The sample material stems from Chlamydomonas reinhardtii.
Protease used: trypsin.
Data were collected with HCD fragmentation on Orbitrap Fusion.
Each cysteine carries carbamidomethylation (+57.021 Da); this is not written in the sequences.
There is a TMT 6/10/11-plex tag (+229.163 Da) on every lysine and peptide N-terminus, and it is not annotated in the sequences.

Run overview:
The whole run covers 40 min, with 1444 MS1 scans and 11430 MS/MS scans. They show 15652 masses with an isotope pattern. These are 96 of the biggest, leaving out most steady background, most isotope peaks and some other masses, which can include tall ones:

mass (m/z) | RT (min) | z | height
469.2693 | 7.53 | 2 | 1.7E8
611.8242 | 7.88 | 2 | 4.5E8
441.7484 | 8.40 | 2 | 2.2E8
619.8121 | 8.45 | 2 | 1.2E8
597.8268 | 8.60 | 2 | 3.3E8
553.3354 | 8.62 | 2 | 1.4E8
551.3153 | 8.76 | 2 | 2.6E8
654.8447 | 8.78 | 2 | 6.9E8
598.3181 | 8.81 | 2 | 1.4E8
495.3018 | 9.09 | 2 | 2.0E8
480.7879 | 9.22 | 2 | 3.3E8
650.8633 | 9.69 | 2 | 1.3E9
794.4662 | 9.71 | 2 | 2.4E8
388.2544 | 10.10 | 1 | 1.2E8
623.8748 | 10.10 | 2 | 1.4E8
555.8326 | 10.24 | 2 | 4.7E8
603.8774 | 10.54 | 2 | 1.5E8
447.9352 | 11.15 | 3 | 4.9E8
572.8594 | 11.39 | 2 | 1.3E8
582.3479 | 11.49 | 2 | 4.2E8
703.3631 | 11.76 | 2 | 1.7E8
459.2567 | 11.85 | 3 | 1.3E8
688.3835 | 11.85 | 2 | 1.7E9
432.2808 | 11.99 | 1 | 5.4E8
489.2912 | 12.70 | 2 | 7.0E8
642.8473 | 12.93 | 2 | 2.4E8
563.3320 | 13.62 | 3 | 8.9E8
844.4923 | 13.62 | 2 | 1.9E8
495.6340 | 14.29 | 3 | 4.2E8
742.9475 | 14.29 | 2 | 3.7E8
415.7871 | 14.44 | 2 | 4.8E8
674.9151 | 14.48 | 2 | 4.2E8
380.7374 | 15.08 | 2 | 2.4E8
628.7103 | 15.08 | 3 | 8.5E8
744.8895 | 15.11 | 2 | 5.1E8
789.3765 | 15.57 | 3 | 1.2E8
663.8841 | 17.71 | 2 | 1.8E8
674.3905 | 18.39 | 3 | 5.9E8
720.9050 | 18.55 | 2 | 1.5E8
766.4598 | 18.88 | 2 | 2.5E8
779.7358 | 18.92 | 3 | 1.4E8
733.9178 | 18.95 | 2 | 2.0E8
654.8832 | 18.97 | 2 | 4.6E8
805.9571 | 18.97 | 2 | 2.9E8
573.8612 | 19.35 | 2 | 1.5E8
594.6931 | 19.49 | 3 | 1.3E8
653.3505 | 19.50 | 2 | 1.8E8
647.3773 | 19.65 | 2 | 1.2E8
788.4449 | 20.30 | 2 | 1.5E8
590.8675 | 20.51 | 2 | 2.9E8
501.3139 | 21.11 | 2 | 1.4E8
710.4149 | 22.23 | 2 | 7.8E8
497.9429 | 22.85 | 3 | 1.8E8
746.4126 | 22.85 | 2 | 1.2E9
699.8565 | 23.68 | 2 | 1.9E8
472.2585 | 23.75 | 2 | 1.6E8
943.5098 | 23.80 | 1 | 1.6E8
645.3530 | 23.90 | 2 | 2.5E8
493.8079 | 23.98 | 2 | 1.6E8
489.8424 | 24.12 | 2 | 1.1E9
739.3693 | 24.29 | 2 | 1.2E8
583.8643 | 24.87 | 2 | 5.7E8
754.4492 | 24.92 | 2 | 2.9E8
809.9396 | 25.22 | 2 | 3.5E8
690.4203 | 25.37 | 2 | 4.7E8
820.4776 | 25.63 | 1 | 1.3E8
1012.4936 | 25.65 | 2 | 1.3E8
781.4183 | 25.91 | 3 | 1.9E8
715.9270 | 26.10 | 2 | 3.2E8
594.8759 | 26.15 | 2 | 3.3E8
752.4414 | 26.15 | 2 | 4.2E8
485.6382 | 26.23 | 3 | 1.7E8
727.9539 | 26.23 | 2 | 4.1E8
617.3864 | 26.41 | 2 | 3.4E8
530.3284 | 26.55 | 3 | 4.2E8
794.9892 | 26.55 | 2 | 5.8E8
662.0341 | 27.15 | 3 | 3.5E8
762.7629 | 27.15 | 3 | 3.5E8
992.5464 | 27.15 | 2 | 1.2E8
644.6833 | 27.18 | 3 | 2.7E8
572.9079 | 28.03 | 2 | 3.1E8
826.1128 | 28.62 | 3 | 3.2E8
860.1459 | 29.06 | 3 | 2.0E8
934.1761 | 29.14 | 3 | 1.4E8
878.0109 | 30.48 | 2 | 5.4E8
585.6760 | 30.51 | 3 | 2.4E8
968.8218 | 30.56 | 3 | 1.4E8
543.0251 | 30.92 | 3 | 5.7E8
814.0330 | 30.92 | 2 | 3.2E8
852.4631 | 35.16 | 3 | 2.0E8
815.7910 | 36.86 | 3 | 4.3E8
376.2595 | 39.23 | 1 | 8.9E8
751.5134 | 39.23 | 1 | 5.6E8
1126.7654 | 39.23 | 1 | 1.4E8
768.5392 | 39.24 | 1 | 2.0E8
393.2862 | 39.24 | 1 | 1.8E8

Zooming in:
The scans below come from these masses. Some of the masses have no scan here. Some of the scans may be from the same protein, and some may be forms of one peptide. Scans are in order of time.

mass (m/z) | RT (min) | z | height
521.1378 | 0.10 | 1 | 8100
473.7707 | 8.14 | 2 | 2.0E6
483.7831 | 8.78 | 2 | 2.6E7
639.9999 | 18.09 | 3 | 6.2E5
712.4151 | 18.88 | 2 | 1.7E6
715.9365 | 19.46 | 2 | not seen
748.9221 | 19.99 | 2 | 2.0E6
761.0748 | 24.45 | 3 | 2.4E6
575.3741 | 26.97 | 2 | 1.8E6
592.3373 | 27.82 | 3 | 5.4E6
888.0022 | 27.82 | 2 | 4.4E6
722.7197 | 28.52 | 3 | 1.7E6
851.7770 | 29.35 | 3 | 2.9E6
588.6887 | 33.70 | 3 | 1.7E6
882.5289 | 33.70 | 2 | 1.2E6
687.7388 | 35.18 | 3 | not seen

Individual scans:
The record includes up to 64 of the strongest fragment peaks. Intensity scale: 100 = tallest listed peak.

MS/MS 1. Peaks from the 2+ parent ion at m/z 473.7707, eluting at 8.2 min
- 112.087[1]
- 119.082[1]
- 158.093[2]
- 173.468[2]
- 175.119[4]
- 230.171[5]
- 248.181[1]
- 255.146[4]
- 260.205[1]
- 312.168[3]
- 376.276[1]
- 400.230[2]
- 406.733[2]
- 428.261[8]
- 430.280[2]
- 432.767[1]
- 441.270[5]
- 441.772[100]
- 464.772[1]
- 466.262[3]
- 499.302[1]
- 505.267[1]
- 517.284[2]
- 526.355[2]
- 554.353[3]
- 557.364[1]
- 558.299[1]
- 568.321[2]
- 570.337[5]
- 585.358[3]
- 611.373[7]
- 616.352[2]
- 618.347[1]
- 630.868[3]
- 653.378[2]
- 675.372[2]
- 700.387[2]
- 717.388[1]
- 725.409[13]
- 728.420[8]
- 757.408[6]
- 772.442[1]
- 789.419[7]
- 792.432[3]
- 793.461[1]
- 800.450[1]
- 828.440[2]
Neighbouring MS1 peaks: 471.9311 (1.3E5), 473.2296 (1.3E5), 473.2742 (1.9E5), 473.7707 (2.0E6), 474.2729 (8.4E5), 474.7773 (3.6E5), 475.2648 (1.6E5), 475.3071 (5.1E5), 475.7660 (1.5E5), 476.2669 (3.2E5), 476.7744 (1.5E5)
Interpreted peaks: prec-CH4SO++ (441.772), b5-CH4SO (611.373), y6 (570.337), b3-CH4SO (441.270), tag ion (230.171), y1 (175.119), y2-NH3 (255.146), y3-NH3 (312.168), b4-CH4SO (554.353), b5 (675.372), y1-NH3 (158.093), y5 (499.302), prec-H2O++ (464.772), b3 (505.267), b4 (618.347), imm(R-NH3) (112.087)
Top candidate: M(ox)AGLGPR
Probability correct: 90%

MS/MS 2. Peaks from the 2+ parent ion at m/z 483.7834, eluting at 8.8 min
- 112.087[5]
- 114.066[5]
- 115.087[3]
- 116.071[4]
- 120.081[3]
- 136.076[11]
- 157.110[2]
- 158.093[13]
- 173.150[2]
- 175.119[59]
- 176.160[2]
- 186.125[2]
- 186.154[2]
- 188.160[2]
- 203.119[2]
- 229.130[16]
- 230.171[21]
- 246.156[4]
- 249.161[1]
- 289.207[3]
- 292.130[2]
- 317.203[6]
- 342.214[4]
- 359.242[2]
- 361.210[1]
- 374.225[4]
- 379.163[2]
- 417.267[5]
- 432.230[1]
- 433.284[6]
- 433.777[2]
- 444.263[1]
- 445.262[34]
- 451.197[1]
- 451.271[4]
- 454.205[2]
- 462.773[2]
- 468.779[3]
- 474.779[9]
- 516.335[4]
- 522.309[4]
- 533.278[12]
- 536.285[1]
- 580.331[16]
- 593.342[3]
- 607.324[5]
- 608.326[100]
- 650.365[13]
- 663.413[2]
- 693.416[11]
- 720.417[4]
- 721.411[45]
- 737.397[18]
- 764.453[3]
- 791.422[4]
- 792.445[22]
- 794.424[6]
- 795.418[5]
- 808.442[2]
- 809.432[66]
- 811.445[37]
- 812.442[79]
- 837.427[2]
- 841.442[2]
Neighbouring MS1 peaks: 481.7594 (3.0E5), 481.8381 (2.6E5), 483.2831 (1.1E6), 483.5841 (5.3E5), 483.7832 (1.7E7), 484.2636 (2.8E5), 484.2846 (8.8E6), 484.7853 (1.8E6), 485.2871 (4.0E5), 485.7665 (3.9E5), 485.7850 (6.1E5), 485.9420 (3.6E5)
Interpreted peaks: b4 (608.326), y1 (175.119), b5 (721.411), b3 (445.262), b6 (792.445), tag ion (230.171), y2-NH3 (229.130), a4 (580.331), y6 (650.365), y1-NH3 (158.093), imm(Y) (136.076), a5 (693.416), prec-H2O++ (474.779), b1 (317.203), a3 (417.267), imm(R-NH3) (112.087), y2 (246.156), b2 (374.225), y4 (522.309), y3-NH3 (342.214), a6 (764.453), a1 (289.207), y5 (593.342), internal-GAY (292.130), y3 (359.242), y1-H2O (157.110)
Top candidate: SGAYIAR
Probability correct: 99%

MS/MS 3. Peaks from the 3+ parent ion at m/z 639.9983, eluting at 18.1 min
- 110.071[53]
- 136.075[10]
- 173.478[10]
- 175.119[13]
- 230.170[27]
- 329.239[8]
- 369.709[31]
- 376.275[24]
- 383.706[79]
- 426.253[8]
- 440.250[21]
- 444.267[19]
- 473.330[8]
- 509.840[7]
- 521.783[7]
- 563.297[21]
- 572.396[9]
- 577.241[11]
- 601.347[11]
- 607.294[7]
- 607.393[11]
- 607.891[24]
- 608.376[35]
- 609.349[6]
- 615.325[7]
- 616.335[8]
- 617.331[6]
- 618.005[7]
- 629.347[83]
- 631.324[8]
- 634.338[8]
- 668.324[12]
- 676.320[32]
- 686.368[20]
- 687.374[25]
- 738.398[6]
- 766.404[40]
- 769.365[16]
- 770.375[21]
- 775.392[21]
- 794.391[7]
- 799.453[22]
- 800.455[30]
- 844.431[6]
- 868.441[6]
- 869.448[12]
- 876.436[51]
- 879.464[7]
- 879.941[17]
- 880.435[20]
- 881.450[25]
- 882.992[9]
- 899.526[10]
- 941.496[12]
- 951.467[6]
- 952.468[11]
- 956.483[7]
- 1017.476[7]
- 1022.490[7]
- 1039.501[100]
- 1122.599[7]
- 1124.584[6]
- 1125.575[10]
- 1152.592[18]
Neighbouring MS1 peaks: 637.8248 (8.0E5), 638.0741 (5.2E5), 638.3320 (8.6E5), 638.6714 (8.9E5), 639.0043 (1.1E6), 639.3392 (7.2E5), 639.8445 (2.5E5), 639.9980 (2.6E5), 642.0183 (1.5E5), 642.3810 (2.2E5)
Interpreted peaks: y9 (1039.501), b4 (629.347), b5++ (383.706), imm(H) (110.071), y8 (876.436), b5 (766.404), y6 (676.320), tag ion (230.170), b6++ (440.250), y7 (775.392), b8-H2O++ (563.297), b2 (444.267), y10 (1152.592), y1 (175.119), imm(Y) (136.075), b2-H2O (426.253), b1 (329.239), b7++ (521.783)
Top candidate: VN(deam)GQHIYTVVNAGCR
Probability correct: 99%

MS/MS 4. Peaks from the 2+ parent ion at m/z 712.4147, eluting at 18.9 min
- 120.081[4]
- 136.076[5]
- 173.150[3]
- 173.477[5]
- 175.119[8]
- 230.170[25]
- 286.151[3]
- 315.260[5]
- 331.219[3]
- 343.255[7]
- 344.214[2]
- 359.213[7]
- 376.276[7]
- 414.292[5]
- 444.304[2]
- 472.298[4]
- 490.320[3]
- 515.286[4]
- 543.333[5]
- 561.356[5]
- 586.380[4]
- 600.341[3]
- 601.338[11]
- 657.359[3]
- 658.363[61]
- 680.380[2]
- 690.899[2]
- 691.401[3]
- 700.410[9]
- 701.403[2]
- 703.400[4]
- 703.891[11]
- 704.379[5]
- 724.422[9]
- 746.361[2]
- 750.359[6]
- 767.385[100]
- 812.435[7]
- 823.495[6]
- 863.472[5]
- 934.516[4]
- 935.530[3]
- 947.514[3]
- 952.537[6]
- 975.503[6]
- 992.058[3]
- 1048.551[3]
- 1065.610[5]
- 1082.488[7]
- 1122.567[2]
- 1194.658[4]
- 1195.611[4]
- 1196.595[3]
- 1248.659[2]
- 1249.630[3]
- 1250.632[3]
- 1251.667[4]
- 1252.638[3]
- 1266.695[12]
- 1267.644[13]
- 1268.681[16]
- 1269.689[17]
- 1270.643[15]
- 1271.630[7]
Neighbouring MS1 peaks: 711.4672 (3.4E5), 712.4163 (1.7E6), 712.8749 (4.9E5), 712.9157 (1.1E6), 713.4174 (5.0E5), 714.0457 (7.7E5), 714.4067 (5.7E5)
Interpreted peaks: tag ion (230.170), b3 (601.338), prec-NH3++ (703.891), b4 (700.410), y4 (724.422), b1 (359.213), y1 (376.276), y6 (952.537), y5 (823.495), b5 (863.472), y3 (561.356), y7 (1065.610), imm(Y) (136.076), b2 (472.298), b6 (934.516), prec-H2O++ (703.400), a1 (331.219), y2 (490.320), b7 (1048.551), a2 (444.304)
Top candidate: EIEVYANK
Probability correct: 99%

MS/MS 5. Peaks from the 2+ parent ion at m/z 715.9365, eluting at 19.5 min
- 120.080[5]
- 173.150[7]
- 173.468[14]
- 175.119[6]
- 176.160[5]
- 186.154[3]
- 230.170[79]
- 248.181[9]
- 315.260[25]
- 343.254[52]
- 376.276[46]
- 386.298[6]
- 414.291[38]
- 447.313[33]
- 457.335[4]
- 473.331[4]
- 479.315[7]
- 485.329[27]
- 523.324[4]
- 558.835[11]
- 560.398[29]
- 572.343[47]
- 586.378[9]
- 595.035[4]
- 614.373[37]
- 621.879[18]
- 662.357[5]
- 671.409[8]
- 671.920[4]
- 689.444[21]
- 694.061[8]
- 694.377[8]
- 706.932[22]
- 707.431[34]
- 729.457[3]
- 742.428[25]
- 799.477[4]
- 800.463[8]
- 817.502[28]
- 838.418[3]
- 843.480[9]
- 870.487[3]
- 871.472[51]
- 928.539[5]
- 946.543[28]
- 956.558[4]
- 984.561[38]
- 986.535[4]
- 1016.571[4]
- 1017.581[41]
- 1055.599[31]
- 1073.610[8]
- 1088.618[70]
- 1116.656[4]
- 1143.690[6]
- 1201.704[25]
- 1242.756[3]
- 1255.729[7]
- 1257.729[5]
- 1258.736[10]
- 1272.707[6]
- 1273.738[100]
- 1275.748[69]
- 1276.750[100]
Interpreted peaks: tag ion (230.170), y8 (1088.618), b1 (343.254), b6 (871.472), y1 (376.276), y7 (1017.581), b7 (984.561), b2 (414.291), b4 (614.373), prec-NH3++ (707.431), y2 (447.313), b8 (1055.599), y3 (560.398), y5 (817.502), y6 (946.543), b3 (485.329), a1 (315.260), b5 (742.428), prec-H2O++ (706.932), y4 (689.444), a6 (843.480), a4 (586.378), y5-NH3 (800.463), a2 (386.298), y6-H2O (928.539), a7 (956.558), a3 (457.335)
Top candidate: LAAEQELAK
Probability correct: 99%

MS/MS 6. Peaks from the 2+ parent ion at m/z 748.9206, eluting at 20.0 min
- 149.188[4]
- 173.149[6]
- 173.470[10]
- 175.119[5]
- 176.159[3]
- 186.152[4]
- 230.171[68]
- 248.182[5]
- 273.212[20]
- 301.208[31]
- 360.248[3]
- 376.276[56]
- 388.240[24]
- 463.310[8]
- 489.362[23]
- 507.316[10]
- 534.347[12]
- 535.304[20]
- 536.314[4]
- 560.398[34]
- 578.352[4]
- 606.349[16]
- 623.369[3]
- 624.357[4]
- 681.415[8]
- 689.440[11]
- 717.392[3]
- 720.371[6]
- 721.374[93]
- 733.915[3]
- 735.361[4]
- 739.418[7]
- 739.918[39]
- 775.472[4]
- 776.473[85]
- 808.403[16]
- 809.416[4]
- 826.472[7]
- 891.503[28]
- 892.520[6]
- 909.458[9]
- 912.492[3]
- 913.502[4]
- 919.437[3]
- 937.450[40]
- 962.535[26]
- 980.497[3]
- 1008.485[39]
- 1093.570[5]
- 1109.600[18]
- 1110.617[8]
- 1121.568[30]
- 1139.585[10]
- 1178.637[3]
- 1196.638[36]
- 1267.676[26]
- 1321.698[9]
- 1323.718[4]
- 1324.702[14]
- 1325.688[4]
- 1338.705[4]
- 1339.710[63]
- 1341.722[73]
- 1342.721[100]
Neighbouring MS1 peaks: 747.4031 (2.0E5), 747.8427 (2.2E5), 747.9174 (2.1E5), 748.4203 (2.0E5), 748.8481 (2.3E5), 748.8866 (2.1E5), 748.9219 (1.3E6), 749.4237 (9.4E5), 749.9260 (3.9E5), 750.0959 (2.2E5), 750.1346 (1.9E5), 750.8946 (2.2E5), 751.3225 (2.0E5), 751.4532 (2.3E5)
Interpreted peaks: b5 (721.374), y5 (776.473), tag ion (230.171), y1 (376.276), b7 (937.450), prec-H2O++ (739.918), b8 (1008.485), y9 (1196.638), y3 (560.398), b1 (301.208), b9 (1121.568), y6 (891.503), y7 (962.535), b2 (388.240), y2 (489.362), b3 (535.304), a1 (273.212), y8 (1109.600), b4 (606.349), b6 (808.403), y4 (689.440), a3 (507.316), a7 (909.458), a9 (1093.570), a4 (578.352), a8 (980.497), a2 (360.248), y9-H2O (1178.637), b7-H2O (919.437)
Top candidate: ASFADSEALK
Probability correct: 99%

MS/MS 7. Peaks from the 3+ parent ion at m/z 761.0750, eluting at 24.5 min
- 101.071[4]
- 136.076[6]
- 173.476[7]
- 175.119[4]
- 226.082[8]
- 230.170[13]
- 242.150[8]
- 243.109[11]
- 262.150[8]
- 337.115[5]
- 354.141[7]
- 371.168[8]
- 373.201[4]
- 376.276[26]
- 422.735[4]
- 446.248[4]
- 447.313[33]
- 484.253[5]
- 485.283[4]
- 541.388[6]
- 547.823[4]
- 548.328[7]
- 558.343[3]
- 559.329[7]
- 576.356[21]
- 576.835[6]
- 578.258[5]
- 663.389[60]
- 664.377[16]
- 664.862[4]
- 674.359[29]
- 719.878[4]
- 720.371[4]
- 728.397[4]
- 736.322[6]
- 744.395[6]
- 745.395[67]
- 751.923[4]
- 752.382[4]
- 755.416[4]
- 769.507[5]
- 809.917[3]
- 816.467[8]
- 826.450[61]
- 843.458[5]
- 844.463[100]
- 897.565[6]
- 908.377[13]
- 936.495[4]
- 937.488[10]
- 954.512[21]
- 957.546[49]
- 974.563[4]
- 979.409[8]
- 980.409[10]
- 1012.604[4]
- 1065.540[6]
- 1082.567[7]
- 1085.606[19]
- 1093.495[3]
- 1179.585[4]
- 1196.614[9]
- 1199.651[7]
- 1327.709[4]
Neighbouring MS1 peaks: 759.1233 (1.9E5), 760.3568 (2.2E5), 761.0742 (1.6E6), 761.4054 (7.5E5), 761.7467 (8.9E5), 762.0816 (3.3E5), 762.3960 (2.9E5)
Interpreted peaks: b6 (844.463), b5 (745.395), y5 (826.450), y4 (663.389), b7 (957.546), y2 (447.313), b4 (674.359), y1 (376.276), y3 (576.356), y6 (954.512), b8 (1085.606), tag ion (230.170), internal-QN (243.109), y6-NH3 (937.488), y8 (1196.614), internal-QNQ (371.168), a6 (816.467), internal-LQ (242.150), b9 (1199.651), y7 (1082.567), b3 (559.329), imm(Y) (136.076), y7-NH3 (1065.540), internal-LQNQ (484.253), imm(Q) (101.071), b10 (1327.709), b2 (446.248), y8-NH3 (1179.585), y6-H2O (936.495), y3-H2O (558.343)
Top candidate: ESIDAVLQNQQYSEAK
Probability correct: 99%

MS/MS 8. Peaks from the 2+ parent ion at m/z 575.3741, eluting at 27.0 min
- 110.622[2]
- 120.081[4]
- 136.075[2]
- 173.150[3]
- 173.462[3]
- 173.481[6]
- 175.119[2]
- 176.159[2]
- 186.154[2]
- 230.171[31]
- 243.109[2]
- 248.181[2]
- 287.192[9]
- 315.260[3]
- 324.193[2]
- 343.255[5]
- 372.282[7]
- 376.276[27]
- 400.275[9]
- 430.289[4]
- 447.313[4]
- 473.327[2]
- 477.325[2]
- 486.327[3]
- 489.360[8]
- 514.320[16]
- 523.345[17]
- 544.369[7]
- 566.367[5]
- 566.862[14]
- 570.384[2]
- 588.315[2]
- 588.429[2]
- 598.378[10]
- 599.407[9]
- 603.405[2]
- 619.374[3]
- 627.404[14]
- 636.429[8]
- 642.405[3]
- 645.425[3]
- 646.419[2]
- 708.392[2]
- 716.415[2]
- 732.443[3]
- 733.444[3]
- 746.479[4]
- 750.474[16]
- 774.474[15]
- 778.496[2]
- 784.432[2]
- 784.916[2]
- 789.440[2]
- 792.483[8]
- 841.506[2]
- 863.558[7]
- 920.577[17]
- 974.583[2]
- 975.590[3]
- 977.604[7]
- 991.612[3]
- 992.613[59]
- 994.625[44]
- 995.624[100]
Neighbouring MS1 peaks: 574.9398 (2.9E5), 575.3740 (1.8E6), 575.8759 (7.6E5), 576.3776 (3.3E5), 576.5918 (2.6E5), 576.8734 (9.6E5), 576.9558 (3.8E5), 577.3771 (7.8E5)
Interpreted peaks: tag ion (230.171), y1 (376.276), y2 (523.345), y5 (750.474), b6 (774.474), b5 (627.404), prec-NH3++ (566.862), b2 (400.275), a5 (599.407), b1 (287.192), y6 (863.558), a2 (372.282), prec-H2O++ (566.367), imm(F) (120.081), a6 (746.479), y4-H2O (619.374), y5-NH3 (733.444), b4 (570.384)
Top candidate: GLIGGFK
Probability correct: 85%

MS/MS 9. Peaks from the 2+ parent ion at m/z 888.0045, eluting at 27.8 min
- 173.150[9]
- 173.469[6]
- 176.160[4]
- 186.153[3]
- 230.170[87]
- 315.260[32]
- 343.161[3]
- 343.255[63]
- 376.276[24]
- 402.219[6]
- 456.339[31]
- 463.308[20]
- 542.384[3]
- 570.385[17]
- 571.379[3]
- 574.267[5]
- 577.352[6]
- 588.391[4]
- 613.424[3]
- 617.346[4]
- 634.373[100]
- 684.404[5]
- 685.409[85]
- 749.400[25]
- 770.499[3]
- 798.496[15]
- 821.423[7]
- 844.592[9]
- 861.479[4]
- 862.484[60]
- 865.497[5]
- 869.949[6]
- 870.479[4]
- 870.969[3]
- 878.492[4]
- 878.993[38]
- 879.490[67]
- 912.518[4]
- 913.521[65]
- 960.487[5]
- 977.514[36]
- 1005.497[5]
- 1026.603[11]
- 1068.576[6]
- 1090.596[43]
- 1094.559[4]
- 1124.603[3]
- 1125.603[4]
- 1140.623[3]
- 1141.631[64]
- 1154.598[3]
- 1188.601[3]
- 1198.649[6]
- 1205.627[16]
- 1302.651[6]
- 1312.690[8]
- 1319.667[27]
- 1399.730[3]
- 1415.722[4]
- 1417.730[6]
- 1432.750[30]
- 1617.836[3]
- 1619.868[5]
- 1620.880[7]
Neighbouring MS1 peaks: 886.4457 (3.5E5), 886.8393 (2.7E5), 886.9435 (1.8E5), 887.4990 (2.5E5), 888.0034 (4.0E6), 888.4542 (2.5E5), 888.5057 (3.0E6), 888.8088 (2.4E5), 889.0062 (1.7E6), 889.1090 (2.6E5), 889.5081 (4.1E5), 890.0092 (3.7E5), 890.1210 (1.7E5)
Interpreted peaks: y4 (634.373), tag ion (230.170), b4 (685.409), prec-NH3++ (879.490), b6 (913.521), b8 (1141.631), b1 (343.255), y6 (862.484), y8 (1090.596), prec-H2O++ (878.993), y7 (977.514), a1 (315.260), b2 (456.339), y11 (1432.750), y10 (1319.667), y5 (749.400), y1 (376.276), y2 (463.308), b3 (570.385), y9 (1205.627), b5 (798.496), b7 (1026.603), b10 (1312.690), y3 (577.352), b9 (1198.649), y10-NH3 (1302.651), y7-NH3 (960.487), y11-NH3 (1415.722), y4-NH3 (617.346), b11 (1399.730), internal-LND (343.161), a3 (542.384), b8-NH3 (1124.603), a5 (770.499), y9-NH3 (1188.601)
Top candidate: ILNDIDLDGNSK
Probability correct: 99%

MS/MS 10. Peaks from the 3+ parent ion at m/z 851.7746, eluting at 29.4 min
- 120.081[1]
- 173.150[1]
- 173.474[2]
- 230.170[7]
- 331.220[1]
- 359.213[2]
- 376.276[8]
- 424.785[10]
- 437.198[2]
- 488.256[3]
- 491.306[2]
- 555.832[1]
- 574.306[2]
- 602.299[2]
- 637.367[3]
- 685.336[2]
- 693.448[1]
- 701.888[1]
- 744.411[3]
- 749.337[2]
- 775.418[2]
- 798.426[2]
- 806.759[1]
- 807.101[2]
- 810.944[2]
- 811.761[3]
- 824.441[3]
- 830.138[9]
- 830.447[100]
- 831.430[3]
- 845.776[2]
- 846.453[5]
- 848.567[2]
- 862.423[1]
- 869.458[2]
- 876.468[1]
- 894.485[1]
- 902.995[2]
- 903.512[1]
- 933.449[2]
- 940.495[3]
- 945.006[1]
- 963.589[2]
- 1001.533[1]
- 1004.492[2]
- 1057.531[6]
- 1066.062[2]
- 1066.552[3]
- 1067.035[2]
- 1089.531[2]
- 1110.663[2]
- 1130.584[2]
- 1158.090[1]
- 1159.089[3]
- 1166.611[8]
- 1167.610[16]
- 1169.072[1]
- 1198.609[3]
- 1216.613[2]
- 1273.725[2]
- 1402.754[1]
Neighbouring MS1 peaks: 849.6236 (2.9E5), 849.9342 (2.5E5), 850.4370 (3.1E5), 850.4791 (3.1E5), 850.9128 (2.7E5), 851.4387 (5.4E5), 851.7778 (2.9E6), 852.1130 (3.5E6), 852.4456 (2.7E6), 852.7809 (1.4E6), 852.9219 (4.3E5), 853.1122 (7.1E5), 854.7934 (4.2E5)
Interpreted peaks: prec-CH4SO+++ (830.447), y3++ (424.785), y1 (376.276), tag ion (230.170), y10++ (846.453), y6++ (637.367), b7-CH4SO (940.495), b2 (488.256), b1 (359.213), b6-CH4SO (869.458), y8++ (775.418), b4-CH4SO (685.336), y9++ (810.944), a3 (574.306), b14++ (1089.531), b5-CH4SO (798.426), b3 (602.299), y5 (1110.663), y3 (848.567), b4 (749.337), b7 (1004.492), prec-H2O+++ (845.776), y4 (963.589), y11++ (902.995), y6 (1273.725), b6 (933.449), y2 (491.306), b9-CH4SO (1216.613), y7++ (701.888), imm(F) (120.081), y5++ (555.832), b5 (862.423), y7 (1402.754), a1 (331.220), y11-NH3++ (894.485)
Top candidate: EENM(ox)IAAFEYFDKDK
Probability correct: 99%

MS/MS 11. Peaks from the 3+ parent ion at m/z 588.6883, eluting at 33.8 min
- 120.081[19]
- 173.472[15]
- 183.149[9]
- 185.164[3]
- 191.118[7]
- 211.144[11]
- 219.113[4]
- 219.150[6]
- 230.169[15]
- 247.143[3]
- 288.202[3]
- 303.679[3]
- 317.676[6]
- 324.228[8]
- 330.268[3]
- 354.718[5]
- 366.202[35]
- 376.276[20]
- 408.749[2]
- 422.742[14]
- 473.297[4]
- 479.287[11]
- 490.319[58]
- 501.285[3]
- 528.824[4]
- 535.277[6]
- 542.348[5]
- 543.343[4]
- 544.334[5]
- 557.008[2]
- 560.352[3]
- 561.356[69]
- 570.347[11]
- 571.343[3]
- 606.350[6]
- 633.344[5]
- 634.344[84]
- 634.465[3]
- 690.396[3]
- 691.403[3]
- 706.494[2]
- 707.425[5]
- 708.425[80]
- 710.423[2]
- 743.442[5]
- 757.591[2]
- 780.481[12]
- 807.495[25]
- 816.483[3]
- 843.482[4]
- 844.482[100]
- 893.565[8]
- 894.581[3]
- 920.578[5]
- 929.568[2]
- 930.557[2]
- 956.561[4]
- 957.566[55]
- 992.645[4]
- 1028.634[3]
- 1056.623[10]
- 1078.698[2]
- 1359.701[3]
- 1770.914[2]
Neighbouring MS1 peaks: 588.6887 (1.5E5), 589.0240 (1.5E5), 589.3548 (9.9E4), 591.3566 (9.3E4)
Interpreted peaks: b6 (844.482), b4 (634.344), y4 (708.425), y3 (561.356), y2 (490.319), b7 (957.566), y5 (807.495), y1 (376.276), imm(F) (120.081), tag ion (230.169), b6-CH4SO (780.481), internal-PL (211.144), b4-CH4SO (570.347), internal-PL-CO (183.149), internal-PLL (324.228), b7-CH4SO (893.565), internal-FA-CO (191.118), internal-VF-CO (219.150), a4 (606.350), b3 (535.277), y4++ (354.718), y3-NH3 (544.334), y6 (920.578), internal-FA (219.113), y2-NH3 (473.297), y3-H2O (543.343), y4-NH3 (691.403), internal-VF (247.143), a6 (816.483), a7 (929.568)
Top candidate: M(ox)TGVPLLVFANK
Probability correct: 99%

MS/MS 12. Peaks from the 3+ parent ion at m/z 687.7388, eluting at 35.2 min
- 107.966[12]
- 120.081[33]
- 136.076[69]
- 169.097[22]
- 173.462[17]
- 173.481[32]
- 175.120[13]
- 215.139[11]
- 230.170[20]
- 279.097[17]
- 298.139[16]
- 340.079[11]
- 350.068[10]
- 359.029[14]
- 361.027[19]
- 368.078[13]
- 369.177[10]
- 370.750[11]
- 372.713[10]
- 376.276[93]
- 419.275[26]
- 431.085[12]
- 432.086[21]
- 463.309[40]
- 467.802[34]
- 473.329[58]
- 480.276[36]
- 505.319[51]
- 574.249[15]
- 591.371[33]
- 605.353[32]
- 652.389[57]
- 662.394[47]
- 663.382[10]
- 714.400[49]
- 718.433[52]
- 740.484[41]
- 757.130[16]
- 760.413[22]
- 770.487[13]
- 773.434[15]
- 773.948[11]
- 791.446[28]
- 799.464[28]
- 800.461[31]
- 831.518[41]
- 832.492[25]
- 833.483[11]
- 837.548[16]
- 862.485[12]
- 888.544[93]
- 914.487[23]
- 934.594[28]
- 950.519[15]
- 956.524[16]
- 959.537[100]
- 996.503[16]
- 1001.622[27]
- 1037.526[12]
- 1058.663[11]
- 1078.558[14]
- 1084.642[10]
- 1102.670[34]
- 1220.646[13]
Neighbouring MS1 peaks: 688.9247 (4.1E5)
Interpreted peaks: y7 (959.537), b6 (888.544), y1 (376.276), b4 (718.433), b5 (831.518), y2 (463.309), y7++ (480.276), b8 (1102.670), imm(F) (120.081), y3 (591.371), b3 (605.353), y5 (791.446), b7 (1001.622), internal-PA (169.097), tag ion (230.170), internal-PAE (298.139), y5-H2O (773.434), y6 (862.485), internal-LT (215.139), internal-PAEA (369.177), y11-H2O++ (663.382)
Top candidate: VFELIGLTPAEAQSK
Probability correct: 99%

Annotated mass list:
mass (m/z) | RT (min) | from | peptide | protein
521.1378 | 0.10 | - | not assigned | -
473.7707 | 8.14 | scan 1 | M(ox)AGLGPR | Aminomethyltransferase (A0A2K3DYI9)
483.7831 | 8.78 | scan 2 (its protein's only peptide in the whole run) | SGAYIAR | METM (rests on one peptide)
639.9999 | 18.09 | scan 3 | VN(deam)GQHIYTVVNAGCR | Aminomethyltransferase (A0A2K3DYI9)
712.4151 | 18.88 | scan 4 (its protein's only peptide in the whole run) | EIEVYANK | ODA11 (rests on one peptide)
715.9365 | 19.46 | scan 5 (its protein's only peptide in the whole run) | LAAEQELAK | Uncharacterized protein (A8HVA6) (rests on one peptide)
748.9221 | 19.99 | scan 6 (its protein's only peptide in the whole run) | ASFADSEALK | Bifunctional lysine-specific demethylase and histidyl-hydroxylase (A0A2K3DLP9) (rests on one peptide)
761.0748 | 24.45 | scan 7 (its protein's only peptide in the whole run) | ESIDAVLQNQQYSEAK | Dynein light chain Tctex1 (O64980) (rests on one peptide)
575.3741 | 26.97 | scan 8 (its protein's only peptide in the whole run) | GLIGGFK | RING-type domain-containing protein (A0A2K3E5F0) (rests on one peptide)
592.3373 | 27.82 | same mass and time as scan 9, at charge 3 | ILNDIDLDGNSK | Calcium-dependent protein kinase (A0A2K3CND8)
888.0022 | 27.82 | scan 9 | ILNDIDLDGNSK | Calcium-dependent protein kinase (A0A2K3CND8)
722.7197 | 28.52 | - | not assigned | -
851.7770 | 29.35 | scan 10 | EENM(ox)IAAFEYFDKDK | Calcium-dependent protein kinase (A0A2K3CND8)
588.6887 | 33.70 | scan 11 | M(ox)TGVPLLVFANK | ARL3
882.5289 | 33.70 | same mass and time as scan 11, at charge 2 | M(ox)TGVPLLVFANK | ARL3
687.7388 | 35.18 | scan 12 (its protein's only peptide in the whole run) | VFELIGLTPAEAQSK | Aminoacyl-transfer RNA synthetases class-II family profile domain-containing protein (A0A2K3DE58) (rests on one peptide)

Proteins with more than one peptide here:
- Scans 1 and 3: 2 peptides of Aminomethyltransferase (CHLRE_03g193750v5, A0A2K3DYI9). These scans cover residues 144-158 and 266-272 of its 419 residues.
- Scans 9 and 10: 2 peptides of Calcium-dependent protein kinase (CHLRE_19g750597v5, A0A2K3CND8). These scans cover residues 379-390 and 409-423 of its 541 residues.